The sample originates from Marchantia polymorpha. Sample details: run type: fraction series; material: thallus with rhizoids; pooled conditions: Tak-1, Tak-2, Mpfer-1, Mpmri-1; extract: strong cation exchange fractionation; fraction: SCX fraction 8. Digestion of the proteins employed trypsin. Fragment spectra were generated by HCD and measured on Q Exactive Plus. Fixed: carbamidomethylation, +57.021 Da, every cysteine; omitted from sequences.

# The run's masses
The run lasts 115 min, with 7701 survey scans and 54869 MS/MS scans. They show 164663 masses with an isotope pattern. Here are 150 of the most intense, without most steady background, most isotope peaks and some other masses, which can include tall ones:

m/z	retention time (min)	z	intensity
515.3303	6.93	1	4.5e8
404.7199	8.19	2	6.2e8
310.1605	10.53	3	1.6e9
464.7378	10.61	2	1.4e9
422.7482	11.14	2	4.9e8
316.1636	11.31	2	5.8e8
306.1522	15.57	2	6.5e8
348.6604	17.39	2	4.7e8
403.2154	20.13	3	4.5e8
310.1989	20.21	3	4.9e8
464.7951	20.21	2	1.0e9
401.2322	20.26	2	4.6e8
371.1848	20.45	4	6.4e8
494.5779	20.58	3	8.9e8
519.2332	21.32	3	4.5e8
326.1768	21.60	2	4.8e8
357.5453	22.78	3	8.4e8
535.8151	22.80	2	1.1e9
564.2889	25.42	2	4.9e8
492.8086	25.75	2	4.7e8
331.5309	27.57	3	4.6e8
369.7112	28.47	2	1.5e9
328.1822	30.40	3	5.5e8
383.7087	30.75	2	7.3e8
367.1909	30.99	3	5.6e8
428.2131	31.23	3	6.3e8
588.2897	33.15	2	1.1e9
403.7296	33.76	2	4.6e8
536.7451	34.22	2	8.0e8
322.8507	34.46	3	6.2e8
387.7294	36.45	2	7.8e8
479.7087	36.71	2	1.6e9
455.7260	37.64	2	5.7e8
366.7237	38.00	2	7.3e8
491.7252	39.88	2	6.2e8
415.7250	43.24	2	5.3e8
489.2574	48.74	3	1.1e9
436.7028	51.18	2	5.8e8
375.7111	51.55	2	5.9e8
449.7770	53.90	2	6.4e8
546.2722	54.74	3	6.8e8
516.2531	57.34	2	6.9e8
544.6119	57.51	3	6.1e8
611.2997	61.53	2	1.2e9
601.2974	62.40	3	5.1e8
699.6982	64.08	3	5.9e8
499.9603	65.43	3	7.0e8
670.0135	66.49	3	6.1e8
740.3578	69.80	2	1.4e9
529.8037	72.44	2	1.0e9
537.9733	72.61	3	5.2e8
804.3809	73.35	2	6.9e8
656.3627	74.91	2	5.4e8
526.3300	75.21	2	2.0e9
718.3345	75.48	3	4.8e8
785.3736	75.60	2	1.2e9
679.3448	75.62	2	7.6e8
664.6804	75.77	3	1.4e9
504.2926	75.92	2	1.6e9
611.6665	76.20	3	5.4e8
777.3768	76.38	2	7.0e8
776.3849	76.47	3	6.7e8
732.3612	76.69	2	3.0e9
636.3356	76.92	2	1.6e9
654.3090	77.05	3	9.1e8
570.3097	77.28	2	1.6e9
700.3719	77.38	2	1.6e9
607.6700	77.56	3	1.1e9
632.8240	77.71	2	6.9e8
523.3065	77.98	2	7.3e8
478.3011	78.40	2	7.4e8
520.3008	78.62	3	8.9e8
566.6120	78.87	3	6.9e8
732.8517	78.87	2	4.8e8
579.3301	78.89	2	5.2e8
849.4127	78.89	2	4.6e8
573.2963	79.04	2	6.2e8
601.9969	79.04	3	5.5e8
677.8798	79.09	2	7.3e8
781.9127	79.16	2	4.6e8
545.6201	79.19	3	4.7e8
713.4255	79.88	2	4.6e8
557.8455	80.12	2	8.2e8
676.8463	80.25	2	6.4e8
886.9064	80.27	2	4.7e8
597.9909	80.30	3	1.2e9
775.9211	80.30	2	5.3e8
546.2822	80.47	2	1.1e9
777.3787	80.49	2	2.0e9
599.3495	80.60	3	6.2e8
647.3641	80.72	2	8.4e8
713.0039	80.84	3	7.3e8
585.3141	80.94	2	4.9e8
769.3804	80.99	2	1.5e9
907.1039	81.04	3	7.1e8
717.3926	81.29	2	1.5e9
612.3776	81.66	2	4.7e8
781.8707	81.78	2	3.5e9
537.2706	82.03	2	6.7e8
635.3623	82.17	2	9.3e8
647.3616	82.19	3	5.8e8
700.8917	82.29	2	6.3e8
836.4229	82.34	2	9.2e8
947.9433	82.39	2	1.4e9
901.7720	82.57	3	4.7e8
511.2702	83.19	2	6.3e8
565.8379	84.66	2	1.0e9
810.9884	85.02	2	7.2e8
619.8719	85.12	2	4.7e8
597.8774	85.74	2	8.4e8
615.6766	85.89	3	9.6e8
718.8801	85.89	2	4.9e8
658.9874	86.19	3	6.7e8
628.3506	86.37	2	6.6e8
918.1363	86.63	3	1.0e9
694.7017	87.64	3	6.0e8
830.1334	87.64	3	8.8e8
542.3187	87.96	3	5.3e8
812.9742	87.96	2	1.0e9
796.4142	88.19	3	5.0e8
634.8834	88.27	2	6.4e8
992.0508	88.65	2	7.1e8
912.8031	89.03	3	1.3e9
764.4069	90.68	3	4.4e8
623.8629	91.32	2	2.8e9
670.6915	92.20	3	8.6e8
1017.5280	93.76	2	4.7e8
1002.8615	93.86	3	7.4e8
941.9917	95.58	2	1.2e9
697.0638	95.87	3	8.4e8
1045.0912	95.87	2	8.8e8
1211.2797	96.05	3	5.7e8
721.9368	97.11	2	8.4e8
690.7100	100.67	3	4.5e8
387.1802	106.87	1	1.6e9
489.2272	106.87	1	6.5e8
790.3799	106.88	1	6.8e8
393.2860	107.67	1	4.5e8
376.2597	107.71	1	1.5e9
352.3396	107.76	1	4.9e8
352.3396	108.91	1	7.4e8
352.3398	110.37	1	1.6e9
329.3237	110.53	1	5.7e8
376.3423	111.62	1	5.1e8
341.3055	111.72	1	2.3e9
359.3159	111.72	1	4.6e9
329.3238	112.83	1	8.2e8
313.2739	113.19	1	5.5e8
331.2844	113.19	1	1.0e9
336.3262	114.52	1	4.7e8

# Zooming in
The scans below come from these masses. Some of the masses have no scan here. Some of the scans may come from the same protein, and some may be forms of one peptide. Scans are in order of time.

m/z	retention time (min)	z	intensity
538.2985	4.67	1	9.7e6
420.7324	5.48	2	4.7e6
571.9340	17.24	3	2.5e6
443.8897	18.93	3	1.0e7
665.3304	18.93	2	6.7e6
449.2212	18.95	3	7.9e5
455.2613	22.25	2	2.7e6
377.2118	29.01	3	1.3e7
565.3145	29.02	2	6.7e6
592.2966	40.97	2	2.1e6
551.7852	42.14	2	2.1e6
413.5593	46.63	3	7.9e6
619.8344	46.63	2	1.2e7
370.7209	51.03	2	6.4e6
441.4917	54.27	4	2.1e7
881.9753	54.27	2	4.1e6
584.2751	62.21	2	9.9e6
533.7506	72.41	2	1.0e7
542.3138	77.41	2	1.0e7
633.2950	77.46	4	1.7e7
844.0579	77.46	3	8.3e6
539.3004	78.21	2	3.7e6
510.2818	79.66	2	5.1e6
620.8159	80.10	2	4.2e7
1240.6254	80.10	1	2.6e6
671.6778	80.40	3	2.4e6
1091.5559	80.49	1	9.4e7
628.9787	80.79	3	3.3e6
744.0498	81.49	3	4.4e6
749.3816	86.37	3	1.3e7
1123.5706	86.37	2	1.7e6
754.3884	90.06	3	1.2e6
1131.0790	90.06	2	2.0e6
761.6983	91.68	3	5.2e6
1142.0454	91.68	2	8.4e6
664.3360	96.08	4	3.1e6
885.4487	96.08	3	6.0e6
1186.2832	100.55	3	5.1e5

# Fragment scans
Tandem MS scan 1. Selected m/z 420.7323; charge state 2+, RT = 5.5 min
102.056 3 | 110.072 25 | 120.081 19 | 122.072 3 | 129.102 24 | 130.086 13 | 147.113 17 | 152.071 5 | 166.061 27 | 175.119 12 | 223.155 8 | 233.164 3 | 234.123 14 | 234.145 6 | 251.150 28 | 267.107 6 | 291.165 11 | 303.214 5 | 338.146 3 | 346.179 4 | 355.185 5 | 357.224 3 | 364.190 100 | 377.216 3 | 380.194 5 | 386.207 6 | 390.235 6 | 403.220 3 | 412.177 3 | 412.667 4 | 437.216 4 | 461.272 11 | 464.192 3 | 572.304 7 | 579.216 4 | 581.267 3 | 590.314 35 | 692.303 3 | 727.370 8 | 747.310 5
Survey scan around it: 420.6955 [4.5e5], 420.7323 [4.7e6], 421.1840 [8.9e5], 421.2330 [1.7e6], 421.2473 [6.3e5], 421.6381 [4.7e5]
Candidates:
* IHEAVGSK, 99%
Protein: AB hydrolase-1 domain-containing protein (Mp_7g03670, A0AAF6BVU4)
Matched peaks: y7 2+ 364.190 | y6 590.314 | b2 251.150 | immonium H 110.072 | y1-H2O 129.102 | y1 147.113 | y1-NH3 130.086 | y3 291.165 | y5 461.272 | y7 727.370 | a2 223.155 | y6-H2O 572.304 | y2 234.145 | y4 390.235 | internal HE 267.107 | b3 380.194 | y7-H2O 2+ 355.185 | internal HEAV 437.216 | immonium E 102.056 | internal HEA 338.146

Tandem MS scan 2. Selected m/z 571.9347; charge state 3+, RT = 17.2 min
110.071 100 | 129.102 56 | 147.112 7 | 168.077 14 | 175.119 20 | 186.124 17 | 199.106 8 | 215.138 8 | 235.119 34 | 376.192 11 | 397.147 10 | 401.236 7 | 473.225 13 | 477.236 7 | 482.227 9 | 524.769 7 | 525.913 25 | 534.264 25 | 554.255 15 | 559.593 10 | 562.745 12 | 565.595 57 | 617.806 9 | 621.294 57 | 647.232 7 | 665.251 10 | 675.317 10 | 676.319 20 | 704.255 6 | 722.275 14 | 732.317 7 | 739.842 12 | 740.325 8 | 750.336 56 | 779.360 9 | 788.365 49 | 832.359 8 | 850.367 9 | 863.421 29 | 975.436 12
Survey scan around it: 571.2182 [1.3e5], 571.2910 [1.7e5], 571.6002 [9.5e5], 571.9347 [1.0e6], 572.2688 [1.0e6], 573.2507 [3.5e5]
Candidates:
* HPEDGEGKLESGTGSGR selected as M+1, 99%
Protein: alpha-amylase (AXG93_868s1480, A0A176VK92)
Matched peaks: immonium H 110.071 | precursor-H2O 3+ 565.595 | y7 621.294 | y8 750.336 | y16 2+ 788.365 | b2 235.119 | y9 863.421 | y6 534.264 | y16 3+ 525.913 | y1 175.119 | internal GK 186.124 | b7 722.275 | b9-H2O 2+ 473.225 | y15 2+ 739.842 | y4 376.192 | b6 665.251 | y14 2+ 675.317 | b9 2+ 482.227 | b8 850.367 | y13 2+ 617.806 | y16-H2O 2+ 779.360 | b8-H2O 832.359 | y5 477.236 | y11 2+ 524.769

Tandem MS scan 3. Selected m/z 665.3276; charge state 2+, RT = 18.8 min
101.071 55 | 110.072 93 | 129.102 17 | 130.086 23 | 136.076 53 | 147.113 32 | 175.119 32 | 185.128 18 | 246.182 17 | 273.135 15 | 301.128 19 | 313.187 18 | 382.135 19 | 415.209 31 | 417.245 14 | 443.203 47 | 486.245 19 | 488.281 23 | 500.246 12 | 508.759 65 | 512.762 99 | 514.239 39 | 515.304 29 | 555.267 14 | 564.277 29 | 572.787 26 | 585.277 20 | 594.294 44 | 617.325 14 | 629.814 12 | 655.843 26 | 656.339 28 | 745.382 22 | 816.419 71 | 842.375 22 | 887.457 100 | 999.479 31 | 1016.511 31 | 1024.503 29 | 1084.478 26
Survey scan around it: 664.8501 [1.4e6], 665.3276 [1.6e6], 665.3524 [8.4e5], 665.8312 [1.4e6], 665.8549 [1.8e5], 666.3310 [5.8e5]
Candidates:
* AAYHAAQEAGNVK, 90%
Protein: alpha-amylase (AXG93_868s1480, A0A176VK92)
Matched peaks: y9 887.457 | y10 2+ 512.762 | immonium H 110.072 | y8 816.419 | immonium Q 101.071 | immonium Y 136.076 | b4 443.203 | y11 2+ 594.294 | b5 514.239 | y1 147.113 | a4 415.209 | b11 1084.478 | y5 488.281 | y1-NH3 130.086 | y7 745.382 | b8 842.375 | b6 585.277 | internal YH 301.128 | a5 486.245 | y1-H2O 129.102 | y2 246.182 | internal YH-CO 273.135 | y6 617.325 | y4 417.245 | y12 2+ 629.814

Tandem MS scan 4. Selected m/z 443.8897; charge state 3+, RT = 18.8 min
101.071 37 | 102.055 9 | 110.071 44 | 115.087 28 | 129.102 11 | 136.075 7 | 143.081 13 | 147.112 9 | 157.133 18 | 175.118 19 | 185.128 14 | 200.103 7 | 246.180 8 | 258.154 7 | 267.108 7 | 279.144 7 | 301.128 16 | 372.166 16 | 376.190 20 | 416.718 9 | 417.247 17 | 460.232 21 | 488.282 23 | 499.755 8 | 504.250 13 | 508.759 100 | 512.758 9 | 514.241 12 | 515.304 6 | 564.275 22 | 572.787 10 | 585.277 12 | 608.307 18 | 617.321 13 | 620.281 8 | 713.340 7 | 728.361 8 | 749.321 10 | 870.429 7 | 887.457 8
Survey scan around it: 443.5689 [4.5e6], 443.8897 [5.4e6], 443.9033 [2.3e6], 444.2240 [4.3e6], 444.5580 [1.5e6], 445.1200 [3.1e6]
The same neutral mass as scan 3, at another charge and at about the same time. The peaks in common include that scan's b6, y1, y2, y4, y5, y6, y9 and y10 2+.
Candidates:
* AAYHAAQEAGNVK, 99%
Protein: alpha-amylase (AXG93_868s1480, A0A176VK92)
Matched peaks: immonium H 110.071 | immonium Q 101.071 | a2 115.087 | y5 488.282 | y4 417.247 | internal AYH 372.166 | y10-NH3 2+ 504.250 | b2 143.081 | y6 617.321 | b6 585.277 | b5 514.241 | y1-H2O 129.102 | y1 147.112 | immonium E 102.055 | y10 2+ 512.758 | y9 887.457 | y2 246.180 | y7-NH3 728.361 | immonium Y 136.075 | b7 713.340 | y9-NH3 870.429

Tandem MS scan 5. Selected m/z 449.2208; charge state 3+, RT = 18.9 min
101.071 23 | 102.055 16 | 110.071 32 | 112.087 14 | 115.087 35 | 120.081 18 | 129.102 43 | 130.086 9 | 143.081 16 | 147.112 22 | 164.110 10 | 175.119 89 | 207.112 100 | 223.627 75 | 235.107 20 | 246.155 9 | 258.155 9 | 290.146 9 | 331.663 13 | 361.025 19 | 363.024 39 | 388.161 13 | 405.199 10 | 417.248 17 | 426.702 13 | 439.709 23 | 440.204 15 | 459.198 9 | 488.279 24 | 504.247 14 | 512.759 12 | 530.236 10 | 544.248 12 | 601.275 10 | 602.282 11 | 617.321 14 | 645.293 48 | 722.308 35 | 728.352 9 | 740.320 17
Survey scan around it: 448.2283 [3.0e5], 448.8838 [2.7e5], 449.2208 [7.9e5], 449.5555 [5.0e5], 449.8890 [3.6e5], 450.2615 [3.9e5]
Against scan 4, the neutral mass is about 15.99 Da heavier. The peaks in common include scan 4's b2, y1, y4, y5 and y6. Shifted by that mass: that scan's b5 to 530.236, b6 to 601.275.
Candidates:
* AAYH[Oxidation]AAQEAGNVK, 65%
Protein: alpha-amylase (AXG93_868s1480, A0A176VK92), if the peptide is right
Matched peaks: y1-H2O 129.102 | a2 115.087 | immonium H 110.071 | y5 488.279 | immonium Q 101.071 | y1 147.112 | y4 417.248 | immonium E 102.055 | b2 143.081 | y6 617.321 | internal AYH[Oxidation] 388.161 | y11 2+ 602.282 | b6 601.275 | b5 530.236 | b4 459.198 | y7-NH3 728.352 | y1-NH3 130.086

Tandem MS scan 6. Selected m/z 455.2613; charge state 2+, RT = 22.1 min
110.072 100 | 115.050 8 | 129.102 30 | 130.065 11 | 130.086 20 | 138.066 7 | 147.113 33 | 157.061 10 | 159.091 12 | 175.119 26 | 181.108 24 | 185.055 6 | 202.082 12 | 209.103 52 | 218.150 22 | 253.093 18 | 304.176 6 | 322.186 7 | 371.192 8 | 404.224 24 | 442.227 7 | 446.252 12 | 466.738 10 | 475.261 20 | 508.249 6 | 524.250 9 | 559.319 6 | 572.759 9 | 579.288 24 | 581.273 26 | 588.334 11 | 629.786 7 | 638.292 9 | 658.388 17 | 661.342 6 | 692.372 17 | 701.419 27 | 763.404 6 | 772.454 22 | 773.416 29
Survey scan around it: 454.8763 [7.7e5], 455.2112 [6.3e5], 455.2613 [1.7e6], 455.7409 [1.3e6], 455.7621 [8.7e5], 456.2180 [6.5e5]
Candidates:
* HAIGEALAK, 99%
Protein: HMA domain-containing protein (AXG93_1217s1280, A0A176VVL3)
Matched peaks: immonium H 110.072 | b2 209.103 | y1 147.113 | y1-H2O 129.102 | y7 701.419 | b6 579.288 | a2 181.108 | y2 218.150 | y8 772.454 | y1-NH3 130.086 | b7 692.372 | precursor-H2O 2+ 446.252 | y6 588.334 | internal AIGE 371.192 | b3 322.186 | b3-H2O 304.176 | b5 508.249 | b8 763.404

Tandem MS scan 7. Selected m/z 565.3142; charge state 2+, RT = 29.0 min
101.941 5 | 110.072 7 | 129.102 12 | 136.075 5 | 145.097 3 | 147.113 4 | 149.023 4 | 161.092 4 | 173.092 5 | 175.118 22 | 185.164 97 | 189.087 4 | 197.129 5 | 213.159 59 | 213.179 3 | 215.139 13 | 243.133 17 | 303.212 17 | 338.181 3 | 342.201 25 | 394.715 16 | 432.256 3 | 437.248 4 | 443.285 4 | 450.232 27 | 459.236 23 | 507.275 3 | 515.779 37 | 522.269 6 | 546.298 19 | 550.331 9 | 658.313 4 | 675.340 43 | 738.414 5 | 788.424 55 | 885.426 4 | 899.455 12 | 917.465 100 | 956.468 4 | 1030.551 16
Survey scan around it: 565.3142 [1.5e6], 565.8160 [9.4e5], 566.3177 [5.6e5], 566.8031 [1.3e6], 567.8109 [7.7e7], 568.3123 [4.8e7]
Candidates:
* VLEIENEKR, 99%
Protein: alpha-amylase (AXG93_868s1480, A0A176VK92)
Matched peaks: y7 917.465 | a2 185.164 | b2 213.159 | y6 788.424 | y5 675.340 | y8 2+ 515.779 | y7-H2O 2+ 450.232 | b3 342.201 | y7 2+ 459.236 | y1 175.118 | y4 546.298 | y2 303.212 | internal LE 243.133 | y6 2+ 394.715 | y8 1030.551 | internal LE-CO 215.139 | y7-H2O 899.455 | y5-NH3 658.313 | y3 432.256

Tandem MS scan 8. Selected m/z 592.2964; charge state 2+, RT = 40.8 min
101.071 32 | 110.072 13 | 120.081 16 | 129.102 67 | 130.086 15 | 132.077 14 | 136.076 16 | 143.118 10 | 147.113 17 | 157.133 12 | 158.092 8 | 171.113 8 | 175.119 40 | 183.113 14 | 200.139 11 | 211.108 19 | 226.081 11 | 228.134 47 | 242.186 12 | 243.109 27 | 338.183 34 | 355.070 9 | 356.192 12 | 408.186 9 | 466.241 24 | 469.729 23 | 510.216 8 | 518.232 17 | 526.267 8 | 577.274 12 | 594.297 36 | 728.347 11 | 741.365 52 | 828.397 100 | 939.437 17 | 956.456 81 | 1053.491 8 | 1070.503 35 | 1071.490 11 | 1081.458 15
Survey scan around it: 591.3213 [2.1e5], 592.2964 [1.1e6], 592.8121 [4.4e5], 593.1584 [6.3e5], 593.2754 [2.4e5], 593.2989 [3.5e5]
Candidates:
* INQSFQQYR, 99%
Protein: AB hydrolase-1 domain-containing protein (Mp_7g03670, A0AAF6BVU4)
Matched peaks: y6 828.397 | y7 956.456 | y5 741.365 | b2 228.134 | y1 175.119 | y4 594.297 | y8 1070.503 | y2 338.183 | immonium Q 101.071 | internal NQ 243.109 | y3 466.241 | y7-H2O 2+ 469.729 | b2-NH3 211.108 | y7-NH3 939.437 | immonium F 120.081 | immonium Y 136.076 | b3 356.192 | y4-NH3 577.274 | a2 200.139 | y1-NH3 158.092

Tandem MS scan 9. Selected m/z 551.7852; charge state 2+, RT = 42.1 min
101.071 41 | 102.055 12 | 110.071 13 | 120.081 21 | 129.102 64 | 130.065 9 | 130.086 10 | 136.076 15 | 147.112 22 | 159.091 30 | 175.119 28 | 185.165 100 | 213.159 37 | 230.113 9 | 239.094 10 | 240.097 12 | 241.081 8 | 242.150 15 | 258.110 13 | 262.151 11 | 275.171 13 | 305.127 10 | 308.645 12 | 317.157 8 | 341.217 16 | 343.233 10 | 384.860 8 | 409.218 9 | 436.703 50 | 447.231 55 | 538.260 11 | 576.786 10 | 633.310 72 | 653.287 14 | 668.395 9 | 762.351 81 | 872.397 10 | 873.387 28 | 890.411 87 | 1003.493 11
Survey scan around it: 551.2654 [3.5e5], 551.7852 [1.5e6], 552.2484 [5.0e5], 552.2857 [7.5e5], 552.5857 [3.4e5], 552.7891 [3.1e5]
Candidates:
* VLQEWGQSR, 99%
Protein: Chalcone synthase (AXG93_812s1150, A0A176VXS3)
Matched peaks: a2 185.165 | y7 890.411 | y6 762.351 | y5 633.310 | y4 447.231 | y7-H2O 2+ 436.703 | immonium Q 101.071 | b2 213.159 | immonium W 159.091 | y7-NH3 873.387 | y1 175.119 | b3 341.217 | internal LQ 242.150 | internal QE 258.110 | y5-NH3 2+ 308.645 | immonium E 102.055 | internal QE-H2O 240.097 | y2 262.151 | y8 1003.493 | y7-H2O 872.397 | internal QE-CO 230.113 | y5 2+ 317.157

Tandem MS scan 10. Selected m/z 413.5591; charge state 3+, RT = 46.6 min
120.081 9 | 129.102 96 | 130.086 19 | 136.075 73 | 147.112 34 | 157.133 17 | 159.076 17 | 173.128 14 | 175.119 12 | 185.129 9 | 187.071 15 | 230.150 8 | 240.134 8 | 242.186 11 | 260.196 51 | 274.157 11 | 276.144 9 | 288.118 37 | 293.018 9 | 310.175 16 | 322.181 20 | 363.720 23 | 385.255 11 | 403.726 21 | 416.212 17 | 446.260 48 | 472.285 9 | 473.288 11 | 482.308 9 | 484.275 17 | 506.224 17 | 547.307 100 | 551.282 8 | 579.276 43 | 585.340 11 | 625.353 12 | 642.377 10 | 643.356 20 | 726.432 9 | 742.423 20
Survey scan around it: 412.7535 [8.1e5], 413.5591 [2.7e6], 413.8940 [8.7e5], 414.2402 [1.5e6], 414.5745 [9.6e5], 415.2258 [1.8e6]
Candidates:
* TKADYLTGELK, 99%
Protein: Carboxypeptidase (AXG93_1405s1010, A0A176VPR0)
Matched peaks: y5 547.307 | y1-H2O 129.102 | immonium Y 136.075 | y2 260.196 | y4 446.260 | b5 579.276 | internal TGE 288.118 | y1 147.112 | y1-NH3 130.086 | b4 416.212 | internal TG 159.076 | internal AD 187.071 | y2-H2O 242.186 | y5 2+ 274.157 | y6-H2O 642.377 | b2 230.150 | a5 551.282

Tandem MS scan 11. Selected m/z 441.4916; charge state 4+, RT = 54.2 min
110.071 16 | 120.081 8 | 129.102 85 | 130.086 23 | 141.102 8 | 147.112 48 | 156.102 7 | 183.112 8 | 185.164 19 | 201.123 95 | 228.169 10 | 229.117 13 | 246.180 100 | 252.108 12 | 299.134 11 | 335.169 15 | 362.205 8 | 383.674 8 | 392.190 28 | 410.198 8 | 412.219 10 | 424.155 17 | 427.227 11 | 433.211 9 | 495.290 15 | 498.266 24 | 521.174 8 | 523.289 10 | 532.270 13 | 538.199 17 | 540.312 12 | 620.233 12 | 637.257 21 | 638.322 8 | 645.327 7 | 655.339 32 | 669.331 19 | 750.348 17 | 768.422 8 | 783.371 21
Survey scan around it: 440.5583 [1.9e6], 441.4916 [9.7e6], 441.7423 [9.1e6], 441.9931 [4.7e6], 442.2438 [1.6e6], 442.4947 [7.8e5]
Candidates:
* DIKPSNLLVNHNGDVK, 99%
Protein: mitogen-activated protein kinase kinase (AXG93_3384s1920, A0A176WF22)
Matched peaks: y2 246.180 | a2 201.123 | y1-H2O 129.102 | y1 147.112 | b6 655.339 | y7 2+ 392.190 | y9 2+ 498.266 | y1-NH3 130.086 | y7 783.371 | y6 669.331 | internal HNGD 424.155 | immonium H 110.071 | y6 2+ 335.169 | y5 532.270 | b2 229.117 | internal NH 252.108 | internal PSN 299.134 | internal KPSN 427.227 | b5-H2O 523.289 | internal PSNL 412.219 | y2-H2O 228.169 | y8-NH3 2+ 433.211 | y7-NH3 2+ 383.674 | b7 768.422

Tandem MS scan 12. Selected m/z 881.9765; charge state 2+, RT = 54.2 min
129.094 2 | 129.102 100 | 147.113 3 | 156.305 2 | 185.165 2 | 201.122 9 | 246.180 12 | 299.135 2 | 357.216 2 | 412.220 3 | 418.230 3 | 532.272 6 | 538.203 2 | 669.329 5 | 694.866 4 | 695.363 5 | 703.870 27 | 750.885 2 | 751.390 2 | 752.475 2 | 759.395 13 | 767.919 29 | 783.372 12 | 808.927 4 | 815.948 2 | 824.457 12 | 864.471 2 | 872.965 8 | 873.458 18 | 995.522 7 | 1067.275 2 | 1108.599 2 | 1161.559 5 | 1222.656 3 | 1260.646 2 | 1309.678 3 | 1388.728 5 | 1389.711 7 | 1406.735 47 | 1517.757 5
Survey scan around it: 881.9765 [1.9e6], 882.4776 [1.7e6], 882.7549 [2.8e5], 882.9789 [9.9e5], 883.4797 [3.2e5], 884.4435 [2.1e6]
Same neutral mass as scan 11, at another charge and at about the same time. Shared peaks include scan 11's y1, y2, y5, y6 and y7.
Candidates:
* DIKPSNLLVNHNGDVK, 99%
Protein: mitogen-activated protein kinase kinase (AXG93_3384s1920, A0A176WF22)
Matched peaks: y1-H2O 129.102 | y13 1406.735 | y14 2+ 767.919 | y13 2+ 703.870 | precursor-NH3 2+ 873.458 | b14 2+ 759.395 | y15 2+ 824.457 | y2 246.180 | y7 783.372 | a2 201.122 | precursor-H2O 2+ 872.965 | y9 995.522 | y13-NH3 1389.711 | y5 532.272 | y13-NH3 2+ 695.363 | b14 1517.757 | y13-H2O 1388.728 | y6 669.329 | b15 2+ 808.927 | y13-H2O 2+ 694.866 | y12 1309.678 | y11 1222.656 | y1 147.113 | internal PSNL 412.220 | y4 418.230 | b7-NH3 751.390 | y10 1108.599 | b3 357.216 | y15-NH3 2+ 815.948 | internal PSN 299.135 | b8-NH3 864.471 | b14-NH3 2+ 750.885

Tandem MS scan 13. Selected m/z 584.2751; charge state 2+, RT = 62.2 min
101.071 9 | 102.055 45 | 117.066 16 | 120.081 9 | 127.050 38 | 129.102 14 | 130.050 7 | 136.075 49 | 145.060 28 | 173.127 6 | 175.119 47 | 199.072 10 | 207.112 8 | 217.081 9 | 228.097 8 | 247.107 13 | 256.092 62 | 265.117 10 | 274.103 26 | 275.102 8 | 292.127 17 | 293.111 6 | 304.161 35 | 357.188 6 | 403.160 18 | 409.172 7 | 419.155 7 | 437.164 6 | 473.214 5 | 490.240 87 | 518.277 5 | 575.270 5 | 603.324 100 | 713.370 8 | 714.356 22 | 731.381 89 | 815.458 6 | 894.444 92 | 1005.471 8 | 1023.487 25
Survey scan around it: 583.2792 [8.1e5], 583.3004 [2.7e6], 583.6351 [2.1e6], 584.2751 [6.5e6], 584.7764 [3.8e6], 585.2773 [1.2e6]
Candidates:
* GSEYQLWER, 99%
Protein: alpha-amylase (AXG93_868s1480, A0A176VK92)
Matched peaks: y4 603.324 | y6 894.444 | y5 731.381 | y3 490.240 | b3-H2O 256.092 | immonium Y 136.075 | y1 175.119 | immonium E 102.055 | b2-H2O 127.050 | y2 304.161 | b2 145.060 | b3 274.103 | y7 1023.487 | y5-NH3 714.356 | internal YQ 292.127 | a2 117.066 | internal SE-H2O 199.072 | internal EY-CO 265.117 | immonium Q 101.071 | internal SE 217.081 | y5-H2O 713.370 | internal EY-H2O 275.102 | y7-H2O 1005.471 | a4 409.172 | b4-H2O 419.155 | y5-H2O 2+ 357.188 | b4 437.164 | internal EY 293.111 | precursor-H2O 2+ 575.270 | y3-NH3 473.214

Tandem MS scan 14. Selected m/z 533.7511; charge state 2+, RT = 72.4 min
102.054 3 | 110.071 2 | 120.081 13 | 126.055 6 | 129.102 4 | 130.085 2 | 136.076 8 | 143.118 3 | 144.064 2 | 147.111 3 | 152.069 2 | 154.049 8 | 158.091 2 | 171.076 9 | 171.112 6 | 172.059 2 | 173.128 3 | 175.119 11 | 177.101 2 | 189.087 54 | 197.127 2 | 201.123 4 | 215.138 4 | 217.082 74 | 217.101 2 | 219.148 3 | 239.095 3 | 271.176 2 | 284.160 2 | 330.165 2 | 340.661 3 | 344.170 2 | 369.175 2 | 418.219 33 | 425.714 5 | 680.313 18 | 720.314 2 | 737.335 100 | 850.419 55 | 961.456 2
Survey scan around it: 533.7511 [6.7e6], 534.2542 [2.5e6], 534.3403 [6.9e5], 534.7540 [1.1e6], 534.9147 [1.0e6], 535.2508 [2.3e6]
Candidates:
* SEIGFDGWR, 99%
Protein: alpha-amylase (AXG93_868s1480, A0A176VK92)
Matched peaks: y6 737.335 | b2 217.082 | y7 850.419 | a2 189.087 | y3 418.219 | y5 680.313 | immonium F 120.081 | y1 175.119 | internal IG 171.112 | y7 2+ 425.714 | y5 2+ 340.661 | internal IG-CO 143.118 | immonium E 102.054 | y6-NH3 720.314 | b3 330.165 | y1-NH3 158.091 | y8-H2O 961.456 | y2-NH3 344.170 | y6 2+ 369.175

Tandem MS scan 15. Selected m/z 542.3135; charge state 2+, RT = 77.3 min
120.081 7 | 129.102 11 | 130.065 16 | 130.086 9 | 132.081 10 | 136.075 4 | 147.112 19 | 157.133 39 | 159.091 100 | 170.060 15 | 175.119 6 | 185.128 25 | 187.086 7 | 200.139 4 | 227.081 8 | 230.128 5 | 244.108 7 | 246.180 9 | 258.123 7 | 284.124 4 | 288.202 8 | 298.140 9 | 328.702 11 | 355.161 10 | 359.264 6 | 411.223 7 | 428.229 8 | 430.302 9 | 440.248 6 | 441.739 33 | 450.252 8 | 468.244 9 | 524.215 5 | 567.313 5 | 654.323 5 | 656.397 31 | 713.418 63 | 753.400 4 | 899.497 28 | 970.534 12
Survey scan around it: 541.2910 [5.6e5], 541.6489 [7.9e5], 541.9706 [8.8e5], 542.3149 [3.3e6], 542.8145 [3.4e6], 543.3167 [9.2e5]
Candidates:
* LAWGPEAIVK, 99%
Protein: alpha-amylase (AXG93_868s1480, A0A176VK92)
Matched peaks: immonium W 159.091 | y7 713.418 | a2 157.133 | y8-NH3 2+ 441.739 | y6 656.397 | y8 899.497 | b2 185.128 | y1 147.112 | y9 970.534 | y1-H2O 129.102 | y6 2+ 328.702 | internal GPEA 355.161 | y1-NH3 130.086 | internal PEA 298.140 | y2 246.180 | y4 430.302 | b4 428.229 | y8 2+ 450.252 | internal WG 244.108 | internal PEAI 411.223 | internal AW 258.123 | y3 359.264 | internal AW-CO 230.128 | b6 654.323 | internal GPE 284.124

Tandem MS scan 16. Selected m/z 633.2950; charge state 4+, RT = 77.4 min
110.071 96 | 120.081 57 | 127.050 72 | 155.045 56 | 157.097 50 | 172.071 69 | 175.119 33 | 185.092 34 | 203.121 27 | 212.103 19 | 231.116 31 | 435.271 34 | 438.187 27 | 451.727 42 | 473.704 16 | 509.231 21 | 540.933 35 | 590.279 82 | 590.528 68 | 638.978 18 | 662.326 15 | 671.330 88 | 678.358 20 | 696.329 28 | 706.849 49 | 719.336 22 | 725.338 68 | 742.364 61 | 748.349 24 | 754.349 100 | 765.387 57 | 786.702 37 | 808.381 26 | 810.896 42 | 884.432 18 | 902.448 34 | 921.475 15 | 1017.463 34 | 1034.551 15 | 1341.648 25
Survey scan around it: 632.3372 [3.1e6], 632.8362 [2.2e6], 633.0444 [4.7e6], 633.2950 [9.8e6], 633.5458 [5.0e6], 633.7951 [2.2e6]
Candidates:
* GNPSSGDFFHAAPNIDHSQDFIR selected as M+1, 99%
Protein: alpha-amylase (AXG93_868s1480, A0A176VK92)
Matched peaks: y20 3+ 754.349 | immonium H 110.071 | y11 2+ 671.330 | y21 4+ 590.279 | b2 172.071 | y21 4+ isotope 590.528 | y19 3+ 725.338 | y13 2+ 742.364 | y6 765.387 | immonium F 120.081 | b2-NH3 155.045 | internal PS-CO 157.097 | y12 2+ 706.849 | y7 2+ 451.727 | y14 2+ 810.896 | y21 3+ 786.702 | y14 3+ 540.933 | y3 435.271 | internal PS 185.092 | y7 902.448 | y1 175.119 | y18 3+ 696.329 | y11 1341.648 | y5 678.358 | internal NP 212.103 | y16 3+ 638.978 | y15 2+ 884.432 | y11-H2O 2+ 662.326

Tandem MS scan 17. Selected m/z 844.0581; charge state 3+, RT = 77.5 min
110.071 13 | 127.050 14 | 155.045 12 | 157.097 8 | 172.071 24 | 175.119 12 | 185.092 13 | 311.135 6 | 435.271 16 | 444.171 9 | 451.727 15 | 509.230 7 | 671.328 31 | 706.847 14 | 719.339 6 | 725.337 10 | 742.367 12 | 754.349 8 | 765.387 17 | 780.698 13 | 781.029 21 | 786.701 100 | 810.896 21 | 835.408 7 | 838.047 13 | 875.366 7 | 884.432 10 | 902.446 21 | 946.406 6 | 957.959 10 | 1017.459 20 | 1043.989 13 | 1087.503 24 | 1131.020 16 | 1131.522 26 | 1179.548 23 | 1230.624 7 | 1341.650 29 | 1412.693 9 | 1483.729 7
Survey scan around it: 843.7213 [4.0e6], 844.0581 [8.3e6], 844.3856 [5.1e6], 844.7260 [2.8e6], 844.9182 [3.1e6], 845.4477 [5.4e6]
Candidates:
* GNPSSGDFFHAAPNIDHSQDFIR selected as M+1, 99%
Protein: alpha-amylase (AXG93_868s1480, A0A176VK92)
Matched peaks: y21 3+ 786.701 | y11 2+ 671.328 | y11 1341.650 | y20 2+ isotope 1131.522 | y19 2+ 1087.503 | b2 172.071 | y21 2+ 1179.548 | y7 902.446 | y14 2+ 810.896 | y6 765.387 | y20 2+ 1131.020 | y3 435.271 | y7 2+ 451.727 | y12 2+ 706.847 | internal PS 185.092 | precursor-NH3 3+ 838.047 | y18 2+ 1043.989 | immonium H 110.071 | b2-NH3 155.045 | y1 175.119 | y13 2+ 742.367 | y16 2+ 957.959 | y15 2+ 884.432 | internal PSSGD 444.171 | y12 1412.693 | internal PS-CO 157.097 | y20 3+ 754.349 | y13 1483.729

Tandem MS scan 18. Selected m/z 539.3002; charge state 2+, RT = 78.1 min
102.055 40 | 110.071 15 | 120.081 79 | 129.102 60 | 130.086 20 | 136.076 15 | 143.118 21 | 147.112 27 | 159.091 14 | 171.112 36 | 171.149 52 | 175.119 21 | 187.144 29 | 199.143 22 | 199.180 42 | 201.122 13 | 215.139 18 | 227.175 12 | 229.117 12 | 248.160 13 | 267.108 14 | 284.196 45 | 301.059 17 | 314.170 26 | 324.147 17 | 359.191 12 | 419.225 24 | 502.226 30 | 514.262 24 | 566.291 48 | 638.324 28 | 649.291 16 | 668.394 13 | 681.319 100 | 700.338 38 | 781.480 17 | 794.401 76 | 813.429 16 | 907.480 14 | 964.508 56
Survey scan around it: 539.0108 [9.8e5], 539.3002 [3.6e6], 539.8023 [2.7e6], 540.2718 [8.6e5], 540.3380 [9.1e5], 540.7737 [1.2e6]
Candidates:
* LGLIDFGQSK, 99%
Protein: Protein kinase domain-containing protein (Mp_5g15210, A0AAF6BIL0)
Matched peaks: y6 681.319 | immonium F 120.081 | y7 794.401 | y1-H2O 129.102 | y9 964.508 | y5 566.291 | b3 284.196 | internal LI-CO 199.180 | b2 171.112 | y1 147.112 | y4 419.225 | a2 143.118 | y1-NH3 130.086 | y8 907.480 | internal ID-CO 201.122 | internal LI 227.175 | internal ID 229.117

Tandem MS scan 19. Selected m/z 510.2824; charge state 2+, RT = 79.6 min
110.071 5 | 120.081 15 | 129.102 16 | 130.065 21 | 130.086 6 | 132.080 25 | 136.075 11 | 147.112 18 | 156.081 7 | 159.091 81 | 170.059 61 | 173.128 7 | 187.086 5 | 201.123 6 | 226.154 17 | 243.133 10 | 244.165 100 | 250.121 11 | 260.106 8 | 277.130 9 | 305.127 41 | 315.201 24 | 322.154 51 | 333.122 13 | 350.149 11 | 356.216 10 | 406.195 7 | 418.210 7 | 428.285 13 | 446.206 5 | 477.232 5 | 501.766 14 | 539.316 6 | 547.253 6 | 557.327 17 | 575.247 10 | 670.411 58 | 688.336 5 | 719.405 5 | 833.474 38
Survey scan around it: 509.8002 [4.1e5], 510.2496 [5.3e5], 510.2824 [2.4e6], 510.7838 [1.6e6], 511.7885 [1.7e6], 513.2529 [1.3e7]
Candidates:
* WYLELAPK, 99%
Protein: alpha-amylase (AXG93_868s1480, A0A176VK92)
Matched peaks: y2 244.165 | immonium W 159.091 | y6 670.411 | a2 322.154 | y7 833.474 | y3 315.201 | y1 147.112 | y5 557.327 | y2-H2O 226.154 | y1-H2O 129.102 | precursor-NH3 2+ 501.766 | y4 428.285 | b2 350.149 | immonium Y 136.075 | internal LE 243.133 | internal LEL 356.216 | internal YLE 406.195 | y1-NH3 130.086 | y5-H2O 539.316

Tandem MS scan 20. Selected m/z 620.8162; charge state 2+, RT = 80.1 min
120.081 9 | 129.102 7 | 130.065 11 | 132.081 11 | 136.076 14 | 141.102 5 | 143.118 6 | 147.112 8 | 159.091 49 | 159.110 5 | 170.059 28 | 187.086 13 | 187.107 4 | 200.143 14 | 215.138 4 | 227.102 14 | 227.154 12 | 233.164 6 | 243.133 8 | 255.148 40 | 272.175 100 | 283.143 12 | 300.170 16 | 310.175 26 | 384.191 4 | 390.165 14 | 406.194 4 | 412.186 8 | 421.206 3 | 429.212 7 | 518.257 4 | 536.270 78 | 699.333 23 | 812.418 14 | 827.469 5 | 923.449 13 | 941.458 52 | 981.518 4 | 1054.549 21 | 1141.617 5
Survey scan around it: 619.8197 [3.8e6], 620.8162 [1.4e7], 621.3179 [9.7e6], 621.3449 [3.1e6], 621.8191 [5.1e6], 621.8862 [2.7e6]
Candidates:
* WIELYPEYK, 99%
Protein: Carboxypeptidase (AXG93_1405s1010, A0A176VPR0)
Matched peaks: a2 272.175 | y4 536.270 | y7 941.458 | immonium W 159.091 | y2 310.175 | y5 699.333 | y8 1054.549 | b2 300.170 | internal YPE 390.165 | immonium Y 136.076 | y6 812.418 | internal PE 227.102 | y7-H2O 923.449 | y1 147.112 | internal IE 243.133 | b3 429.212 | y1-H2O 129.102 | internal IE-CO 215.138 | internal ELY 406.194 | y4-H2O 518.257 | y3-H2O 421.206

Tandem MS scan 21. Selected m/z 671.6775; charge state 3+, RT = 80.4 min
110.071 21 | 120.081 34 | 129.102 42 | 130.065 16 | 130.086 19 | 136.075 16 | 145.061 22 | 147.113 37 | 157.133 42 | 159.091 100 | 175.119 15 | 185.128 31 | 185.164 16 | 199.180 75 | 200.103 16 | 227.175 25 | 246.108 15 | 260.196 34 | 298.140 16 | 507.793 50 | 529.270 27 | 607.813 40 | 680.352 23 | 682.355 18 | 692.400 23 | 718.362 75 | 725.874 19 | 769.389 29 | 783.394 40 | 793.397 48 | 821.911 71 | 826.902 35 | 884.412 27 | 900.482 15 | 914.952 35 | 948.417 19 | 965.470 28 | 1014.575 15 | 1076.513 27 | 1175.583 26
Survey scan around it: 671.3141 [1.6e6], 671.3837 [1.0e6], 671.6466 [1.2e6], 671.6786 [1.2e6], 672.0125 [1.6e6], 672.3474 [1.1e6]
Against scan 15, this peptide measures about 929.40 Da heavier. Shared peaks include scan 15's b2. Moved by the same mass, divided by the ion's charge: that scan's y1 to 1076.513 (y9 here), y2 to 1175.583 (y10 here), y6 2+ to 793.397 (y14 2+ here), y8 2+ to 914.952 (y16 2+ here).
Candidates:
* LAWGPEAIVKDDPNFQGR, 99%
Protein: alpha-amylase (AXG93_868s1480, A0A176VK92)
Matched peaks: immonium W 159.091 | y6 718.362 | y15 2+ 821.911 | y14 2+ 793.397 | a2 157.133 | y16 2+ 914.952 | immonium F 120.081 | b2 185.128 | y9 1076.513 | y10 1175.583 | y12 2+ 680.352 | y8 948.417 | internal PEA 298.140 | y1 175.119

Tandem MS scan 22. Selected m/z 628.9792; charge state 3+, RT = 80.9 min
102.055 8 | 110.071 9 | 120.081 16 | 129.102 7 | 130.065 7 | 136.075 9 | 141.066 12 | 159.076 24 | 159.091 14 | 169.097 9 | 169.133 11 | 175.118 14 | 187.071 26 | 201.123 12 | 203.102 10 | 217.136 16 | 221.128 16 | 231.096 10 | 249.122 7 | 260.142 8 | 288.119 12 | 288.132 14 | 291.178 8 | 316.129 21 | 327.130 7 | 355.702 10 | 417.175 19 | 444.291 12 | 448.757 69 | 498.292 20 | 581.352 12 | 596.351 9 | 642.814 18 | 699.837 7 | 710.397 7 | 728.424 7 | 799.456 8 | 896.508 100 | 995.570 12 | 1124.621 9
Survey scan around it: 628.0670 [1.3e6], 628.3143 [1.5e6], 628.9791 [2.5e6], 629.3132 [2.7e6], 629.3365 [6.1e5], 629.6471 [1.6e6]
Candidates:
* ADTGETWEVPAFHGVIR, 99%
Protein: Carbohydrate kinase PfkB domain-containing protein (AXG93_2175s1810, A0A176W6B9)
Matched peaks: y8 896.508 | y8 2+ 448.757 | b2 187.071 | a2 159.076 | internal WE 316.129 | y9 2+ 498.292 | internal ETW 417.175 | immonium F 120.081 | y1 175.118 | internal TW 288.132 | immonium W 159.091 | y9 995.570 | y4 444.291 | y5 581.352 | b3 288.119 | internal ET-CO 203.102 | internal ET 231.096 | internal PA 169.097 | y10 1124.621 | immonium H 110.071 | immonium E 102.055 | y7 799.456 | y5 2+ 291.178 | b4-H2O 327.130 | y6 728.424

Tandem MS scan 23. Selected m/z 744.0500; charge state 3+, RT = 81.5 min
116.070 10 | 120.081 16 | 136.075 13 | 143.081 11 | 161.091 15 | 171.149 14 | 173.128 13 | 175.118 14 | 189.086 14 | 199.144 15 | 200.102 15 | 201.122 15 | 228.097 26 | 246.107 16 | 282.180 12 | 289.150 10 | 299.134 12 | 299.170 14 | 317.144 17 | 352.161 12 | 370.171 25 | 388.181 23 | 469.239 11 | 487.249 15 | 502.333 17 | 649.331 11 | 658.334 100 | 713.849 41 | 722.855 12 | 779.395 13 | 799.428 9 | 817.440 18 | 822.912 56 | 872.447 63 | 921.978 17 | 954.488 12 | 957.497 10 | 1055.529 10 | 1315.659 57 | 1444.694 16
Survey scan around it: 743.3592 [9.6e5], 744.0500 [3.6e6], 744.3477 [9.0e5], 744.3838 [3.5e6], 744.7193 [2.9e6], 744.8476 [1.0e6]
Candidates:
* STGAAVVSIEPYTHAEDILTR, 99%
Protein: Carbohydrate kinase PfkB domain-containing protein (AXG93_2175s1810, A0A176W6B9)
Matched peaks: y11 2+ 658.334 | y15 2+ 872.447 | y11 1315.659 | y14 2+ 822.912 | y12-H2O 2+ 713.849 | b3-H2O 228.097 | b5-H2O 370.171 | b5 388.181 | y7 817.440 | y4 502.333 | b4 317.144 | y16 2+ 921.978 | b3 246.107 | y12 1444.694 | b6 487.249 | internal GAA 200.102 | internal SI 201.122 | a2 161.091 | internal VV 199.144 | y1 175.118 | b2 189.086 | internal VV-CO 171.149 | internal GAAV 299.170 | y13 2+ 779.395 | immonium Y 136.075 | internal SI-CO 173.128 | y8 954.488 | b4-H2O 299.134 | y12 2+ 722.855 | internal AA 143.081 | b6-H2O 469.239 | y11-H2O 2+ 649.331 | a4 289.150 | y17 2+ 957.497 | y7-H2O 799.428

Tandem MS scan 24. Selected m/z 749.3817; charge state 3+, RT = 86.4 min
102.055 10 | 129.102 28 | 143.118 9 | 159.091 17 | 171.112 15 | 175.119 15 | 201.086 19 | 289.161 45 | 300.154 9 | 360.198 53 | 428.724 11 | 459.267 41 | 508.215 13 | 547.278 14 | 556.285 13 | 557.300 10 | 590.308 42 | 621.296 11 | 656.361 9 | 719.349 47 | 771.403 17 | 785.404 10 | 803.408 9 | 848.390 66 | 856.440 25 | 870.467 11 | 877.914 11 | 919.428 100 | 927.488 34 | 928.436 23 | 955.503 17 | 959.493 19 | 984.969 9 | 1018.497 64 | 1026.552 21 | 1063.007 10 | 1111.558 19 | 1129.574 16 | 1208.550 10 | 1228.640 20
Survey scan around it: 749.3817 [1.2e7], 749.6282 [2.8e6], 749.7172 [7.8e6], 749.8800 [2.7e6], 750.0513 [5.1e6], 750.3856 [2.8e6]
Candidates:
* VKEEGLEAVSSVVAEEMVAGGR, 99%
Protein: alpha-amylase (AXG93_868s1480, A0A176VK92)
Matched peaks: y9 919.428 | y8 848.390 | y10 1018.497 | y4 360.198 | y7 719.349 | y3 289.161 | y6 590.308 | y5 459.267 | b8 856.440 | b12 1228.640 | b11-H2O 1111.558 | internal EA 201.086 | b9 955.503 | b11 1129.574 | internal GL 171.112 | y1 175.119 | b11-H2O 2+ 556.285 | b8 2+ 428.724 | b7 785.404 | immonium E 102.055 | internal GL-CO 143.118 | internal EGL 300.154 | b6 656.361

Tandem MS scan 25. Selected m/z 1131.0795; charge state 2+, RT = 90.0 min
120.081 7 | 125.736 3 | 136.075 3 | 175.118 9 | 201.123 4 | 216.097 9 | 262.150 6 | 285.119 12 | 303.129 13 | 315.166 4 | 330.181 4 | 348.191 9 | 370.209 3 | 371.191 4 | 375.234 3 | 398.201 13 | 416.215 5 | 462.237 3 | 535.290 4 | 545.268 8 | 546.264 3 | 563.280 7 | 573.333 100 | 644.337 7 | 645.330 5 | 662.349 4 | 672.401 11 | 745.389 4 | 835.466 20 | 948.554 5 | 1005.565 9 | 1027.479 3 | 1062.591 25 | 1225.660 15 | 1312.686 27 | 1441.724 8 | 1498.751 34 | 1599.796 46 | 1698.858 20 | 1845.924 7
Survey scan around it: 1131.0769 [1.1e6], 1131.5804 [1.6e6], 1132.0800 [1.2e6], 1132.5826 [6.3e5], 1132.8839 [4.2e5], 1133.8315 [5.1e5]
Candidates:
* TNSLFVTGESYGGIYVPTLSR, 99%
Protein: Carboxypeptidase (AXG93_1405s1010, A0A176VPR0)
Matched peaks: y5 573.333 | y15 1599.796 | y14 1498.751 | y12 1312.686 | y10 1062.591 | y7 835.466 | y16 1698.858 | y11 1225.660 | b3 303.129 | b4-H2O 398.201 | b3-H2O 285.119 | y6 672.401 | y1 175.118 | internal SLF 348.191 | y9 1005.565 | b2 216.097 | b5-H2O 545.268 | y13 1441.724 | b5 563.280 | y17 1845.924 | immonium F 120.081 | b6-H2O 644.337 | y2 262.150 | y8 948.554 | b4 416.215 | internal SL 201.123 | b7-H2O 745.389 | internal NSL 315.166 | b6 662.349 | internal SLF-H2O 330.181 | internal NSLF 462.237 | immonium Y 136.075 | y3 375.234

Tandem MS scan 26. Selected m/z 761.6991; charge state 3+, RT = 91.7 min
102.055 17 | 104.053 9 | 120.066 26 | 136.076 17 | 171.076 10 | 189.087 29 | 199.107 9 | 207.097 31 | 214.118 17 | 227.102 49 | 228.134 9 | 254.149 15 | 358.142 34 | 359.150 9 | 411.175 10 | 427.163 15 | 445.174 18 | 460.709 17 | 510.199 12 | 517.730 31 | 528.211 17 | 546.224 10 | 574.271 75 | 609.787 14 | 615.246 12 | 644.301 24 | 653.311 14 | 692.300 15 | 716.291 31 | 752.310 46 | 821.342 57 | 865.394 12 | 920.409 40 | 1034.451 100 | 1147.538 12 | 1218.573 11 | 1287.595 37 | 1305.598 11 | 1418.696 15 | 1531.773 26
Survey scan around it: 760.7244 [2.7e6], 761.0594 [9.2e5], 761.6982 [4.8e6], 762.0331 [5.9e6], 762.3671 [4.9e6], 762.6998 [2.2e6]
Candidates:
* RYENEEVNLASLIPEMSTST, 99%
Protein: mitogen-activated protein kinase kinase (AXG93_3384s1920, A0A176WF22)
Matched peaks: b8 1034.451 | b9 2+ 574.271 | b6 821.342 | internal PE 227.102 | y7 752.310 | b7 920.409 | b11-H2O 1287.595 | internal PEM 358.142 | b8 2+ 517.730 | y2 207.097 | y2-H2O 189.087 | y1 120.066 | b13 1531.773 | b11-H2O 2+ 644.301 | internal PEMS 445.174 | immonium Y 136.076 | y1-H2O 102.055 | b7 2+ 460.709 | internal VN 214.118 | b5 692.300 | b12 1418.696 | b11 2+ 653.311 | b10 2+ 609.787 | b9 1147.538 | y8 865.394 | b11 1305.598 | b10 1218.573 | b6 2+ 411.175 | internal PEMST 546.224 | internal NL 228.134 | immonium M 104.053 | internal PE-CO 199.107

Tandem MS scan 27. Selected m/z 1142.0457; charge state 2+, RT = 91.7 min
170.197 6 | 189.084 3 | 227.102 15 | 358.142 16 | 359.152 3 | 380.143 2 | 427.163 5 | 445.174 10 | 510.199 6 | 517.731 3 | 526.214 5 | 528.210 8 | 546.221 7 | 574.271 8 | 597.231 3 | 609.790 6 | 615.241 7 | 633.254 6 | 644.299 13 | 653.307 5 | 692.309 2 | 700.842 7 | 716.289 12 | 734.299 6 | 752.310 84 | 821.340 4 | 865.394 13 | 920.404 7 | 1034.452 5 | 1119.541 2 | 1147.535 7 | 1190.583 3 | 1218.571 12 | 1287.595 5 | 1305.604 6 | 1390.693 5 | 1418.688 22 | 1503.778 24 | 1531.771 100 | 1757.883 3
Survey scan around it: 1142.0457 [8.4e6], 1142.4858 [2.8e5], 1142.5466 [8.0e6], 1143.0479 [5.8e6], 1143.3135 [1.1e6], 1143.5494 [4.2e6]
Same neutral mass as scan 26, in a different charge state and at about the same time. Shared peaks include that scan's b10, b10 2+, b11, b11 2+, b12, b13, y7 and y8.
Candidates:
* RYENEEVNLASLIPEMSTST, 99%
Protein: mitogen-activated protein kinase kinase (AXG93_3384s1920, A0A176WF22)
Matched peaks: b13 1531.771 | y7 752.310 | a13 1503.778 | b12 1418.688 | internal PEM 358.142 | internal PE 227.102 | b11-H2O 2+ 644.299 | y8 865.394 | b10 1218.571 | internal PEMS 445.174 | b9 1147.535 | b12-H2O 2+ 700.842 | b7 920.404 | internal PEMST 546.221 | b10 2+ 609.790 | b11 1305.604 | y7-H2O 734.299 | internal PEMSTS 633.254 | b8 1034.452 | b11-H2O 1287.595 | a12 1390.693 | b11 2+ 653.307 | y5 526.214 | b6 821.340 | y2-H2O 189.084 | a10 1190.583 | a9 1119.541

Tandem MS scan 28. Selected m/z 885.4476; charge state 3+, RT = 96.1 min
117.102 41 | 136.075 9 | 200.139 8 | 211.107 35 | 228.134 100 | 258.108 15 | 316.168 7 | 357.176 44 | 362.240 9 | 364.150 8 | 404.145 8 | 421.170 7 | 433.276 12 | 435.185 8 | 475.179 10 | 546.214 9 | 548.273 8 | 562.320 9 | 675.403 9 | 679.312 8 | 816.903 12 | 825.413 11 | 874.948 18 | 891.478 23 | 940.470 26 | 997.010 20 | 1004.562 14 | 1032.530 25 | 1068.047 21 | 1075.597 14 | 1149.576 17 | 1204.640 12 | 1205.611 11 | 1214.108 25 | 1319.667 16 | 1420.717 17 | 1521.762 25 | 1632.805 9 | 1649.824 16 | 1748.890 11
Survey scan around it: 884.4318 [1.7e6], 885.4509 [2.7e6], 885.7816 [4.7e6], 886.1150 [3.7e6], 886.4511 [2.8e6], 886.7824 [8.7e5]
Candidates:
* VQEYAALMVQTTDEALSELEASKK, 99%
Protein: alpha-amylase (AXG93_868s1480, A0A176VK92)
Matched peaks: b2 228.134 | b3 357.176 | b2-NH3 211.107 | y17 2+ 940.470 | y19 2+ 1032.530 | y22 2+ 1214.108 | y14 1521.762 | y8 891.478 | y20 2+ 1068.047 | y18 2+ 997.010 | y16 2+ 874.948 | y21 2+ 1149.576 | y13 1420.717 | y15 1649.824 | y12 1319.667 | internal QE 258.108 | y9 1004.562 | y10 1075.597 | y11 1204.640 | y4 433.276 | y15-NH3 2+ 816.903 | y15 2+ 825.413 | y16 1748.890 | y3 362.240 | y5 562.320 | y6 675.403 | immonium Y 136.075 | y15-NH3 1632.805 | internal EYAA 435.185 | a2 200.139 | internal EYA 364.150 | internal ALM 316.168 | internal QEY 421.170

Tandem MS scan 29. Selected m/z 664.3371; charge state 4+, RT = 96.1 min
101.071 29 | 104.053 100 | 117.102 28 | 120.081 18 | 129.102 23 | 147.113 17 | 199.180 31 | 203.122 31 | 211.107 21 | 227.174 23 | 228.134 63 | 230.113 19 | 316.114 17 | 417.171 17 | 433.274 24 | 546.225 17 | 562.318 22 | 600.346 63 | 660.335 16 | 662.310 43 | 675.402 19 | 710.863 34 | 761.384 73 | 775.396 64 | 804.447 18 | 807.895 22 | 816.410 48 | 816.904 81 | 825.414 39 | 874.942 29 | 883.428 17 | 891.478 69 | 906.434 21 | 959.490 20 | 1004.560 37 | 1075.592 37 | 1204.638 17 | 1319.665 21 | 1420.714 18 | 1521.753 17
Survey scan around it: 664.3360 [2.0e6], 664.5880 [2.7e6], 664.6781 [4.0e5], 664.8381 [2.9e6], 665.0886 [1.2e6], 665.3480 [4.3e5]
Same neutral mass as scan 28, at another charge and at about the same time. Recurring here: scan 28's y9, y10, y11, y12, y13, y14, y15 2+ and y16 2+.
Candidates:
* VQEYAALMVQTTDEALSELEASKK, 99%
Protein: alpha-amylase (AXG93_868s1480, A0A176VK92)
Matched peaks: immonium M 104.053 | y15-NH3 2+ 816.904 | y14 2+ 761.384 | y8 891.478 | b7 775.396 | b2 228.134 | y15-H2O 2+ 816.410 | b6 662.310 | y15 2+ 825.414 | y10 1075.592 | y9 1004.560 | y13 2+ 710.863 | y16 2+ 874.942 | immonium Q 101.071 | y4 433.274 | y1-H2O 129.102 | y5 562.318 | y12 1319.665 | b8 906.434 | b2-NH3 211.107 | y6 675.402 | internal QT 230.113 | y13 1420.714 | y7 804.447 | y11 1204.638 | y1 147.113 | internal DEA 316.114 | y14 1521.753 | y12 2+ 660.335

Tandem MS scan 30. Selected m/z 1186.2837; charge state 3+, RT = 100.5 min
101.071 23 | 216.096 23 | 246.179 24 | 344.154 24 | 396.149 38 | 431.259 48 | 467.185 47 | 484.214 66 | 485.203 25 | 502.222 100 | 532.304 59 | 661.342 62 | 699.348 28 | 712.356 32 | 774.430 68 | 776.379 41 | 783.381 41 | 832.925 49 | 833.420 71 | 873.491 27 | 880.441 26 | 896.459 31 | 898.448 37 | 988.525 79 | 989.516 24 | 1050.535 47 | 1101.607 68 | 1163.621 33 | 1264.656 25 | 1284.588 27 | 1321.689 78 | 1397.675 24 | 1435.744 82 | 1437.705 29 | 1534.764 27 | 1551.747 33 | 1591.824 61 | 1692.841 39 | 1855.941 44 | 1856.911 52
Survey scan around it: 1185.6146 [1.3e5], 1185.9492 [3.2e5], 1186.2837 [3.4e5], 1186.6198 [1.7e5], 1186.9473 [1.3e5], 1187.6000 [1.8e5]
Candidates: no peptide assigned

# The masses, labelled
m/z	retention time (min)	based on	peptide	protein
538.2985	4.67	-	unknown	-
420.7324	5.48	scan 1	IHEAVGSK	AB hydrolase-1 domain-containing protein (A0AAF6BVU4)
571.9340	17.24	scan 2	HPEDGEGKLESGTGSGR selected as M+1	alpha-amylase (A0A176VK92)
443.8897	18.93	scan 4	AAYHAAQEAGNVK	alpha-amylase (A0A176VK92)
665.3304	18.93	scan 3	AAYHAAQEAGNVK	alpha-amylase (A0A176VK92)
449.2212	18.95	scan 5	AAYH[Oxidation]AAQEAGNVK (uncertain)	alpha-amylase (A0A176VK92), if the peptide is right
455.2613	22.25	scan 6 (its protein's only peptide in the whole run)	HAIGEALAK	HMA domain-containing protein (A0A176VVL3) (rests on one peptide)
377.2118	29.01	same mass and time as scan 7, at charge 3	VLEIENEKR	alpha-amylase (A0A176VK92)
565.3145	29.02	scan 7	VLEIENEKR	alpha-amylase (A0A176VK92)
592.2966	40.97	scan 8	INQSFQQYR	AB hydrolase-1 domain-containing protein (A0AAF6BVU4)
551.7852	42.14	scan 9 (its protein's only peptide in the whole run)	VLQEWGQSR	Chalcone synthase (A0A176VXS3) (rests on one peptide)
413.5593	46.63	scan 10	TKADYLTGELK	Carboxypeptidase (A0A176VPR0)
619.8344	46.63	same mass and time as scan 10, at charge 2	TKADYLTGELK	Carboxypeptidase (A0A176VPR0)
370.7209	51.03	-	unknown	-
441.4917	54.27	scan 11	DIKPSNLLVNHNGDVK	mitogen-activated protein kinase kinase (A0A176WF22)
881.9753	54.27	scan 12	DIKPSNLLVNHNGDVK	mitogen-activated protein kinase kinase (A0A176WF22)
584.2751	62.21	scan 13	GSEYQLWER	alpha-amylase (A0A176VK92)
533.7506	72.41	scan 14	SEIGFDGWR	alpha-amylase (A0A176VK92)
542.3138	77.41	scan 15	LAWGPEAIVK	alpha-amylase (A0A176VK92)
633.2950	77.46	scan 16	GNPSSGDFFHAAPNIDHSQDFIR selected as M+1	alpha-amylase (A0A176VK92)
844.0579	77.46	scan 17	GNPSSGDFFHAAPNIDHSQDFIR selected as M+1	alpha-amylase (A0A176VK92)
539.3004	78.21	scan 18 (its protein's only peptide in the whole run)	LGLIDFGQSK	Protein kinase domain-containing protein (A0AAF6BIL0) (rests on one peptide)
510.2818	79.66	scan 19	WYLELAPK	alpha-amylase (A0A176VK92)
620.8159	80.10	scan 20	WIELYPEYK	Carboxypeptidase (A0A176VPR0)
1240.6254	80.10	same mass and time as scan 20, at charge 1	WIELYPEYK	Carboxypeptidase (A0A176VPR0)
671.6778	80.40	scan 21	LAWGPEAIVKDDPNFQGR	alpha-amylase (A0A176VK92)
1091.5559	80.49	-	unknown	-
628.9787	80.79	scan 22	ADTGETWEVPAFHGVIR	Carbohydrate kinase PfkB domain-containing protein (A0A176W6B9)
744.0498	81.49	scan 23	STGAAVVSIEPYTHAEDILTR	Carbohydrate kinase PfkB domain-containing protein (A0A176W6B9)
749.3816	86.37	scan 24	VKEEGLEAVSSVVAEEMVAGGR	alpha-amylase (A0A176VK92)
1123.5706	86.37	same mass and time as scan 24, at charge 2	VKEEGLEAVSSVVAEEMVAGGR	alpha-amylase (A0A176VK92)
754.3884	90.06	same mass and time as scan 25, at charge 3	TNSLFVTGESYGGIYVPTLSR	Carboxypeptidase (A0A176VPR0)
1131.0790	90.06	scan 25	TNSLFVTGESYGGIYVPTLSR	Carboxypeptidase (A0A176VPR0)
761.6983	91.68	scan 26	RYENEEVNLASLIPEMSTST	mitogen-activated protein kinase kinase (A0A176WF22)
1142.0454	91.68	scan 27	RYENEEVNLASLIPEMSTST	mitogen-activated protein kinase kinase (A0A176WF22)
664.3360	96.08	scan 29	VQEYAALMVQTTDEALSELEASKK	alpha-amylase (A0A176VK92)
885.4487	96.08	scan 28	VQEYAALMVQTTDEALSELEASKK	alpha-amylase (A0A176VK92)
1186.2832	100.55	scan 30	unknown	-

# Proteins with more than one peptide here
- Scans 1 and 8: 2 peptides of AB hydrolase-1 domain-containing protein (Mp_7g03670, A0AAF6BVU4). These scans cover residues 250-258 and 329-336 of its 376 residues.
- Scans 2, 3, 4, 7, 13, 14, 15, 16, 17, 19, 21, 24, 28 and 29: 11 peptides of alpha-amylase (AXG93_868s1480, A0A176VK92). These scans cover residues 126-134, 147-170, 400-412, 451-472, 579-595, 611-618, 715-755, 767-775 and 993-1001 of its 1002 residues. Scan 5 may belong here too.
- Scans 10, 20 and 25: 3 peptides of Carboxypeptidase (AXG93_1405s1010, A0A176VPR0). These scans cover residues 197-207 and 219-248 of its 551 residues.
- Scans 11, 12, 26 and 27: 2 peptides of mitogen-activated protein kinase kinase (AXG93_3384s1920, A0A176WF22). These scans cover residues 236-251 and 376-395 of its 395 residues.
- Scans 22 and 23: 2 peptides of Carbohydrate kinase PfkB domain-containing protein (AXG93_2175s1810, A0A176W6B9). These scans cover residues 146-166 and 224-240 of its 337 residues.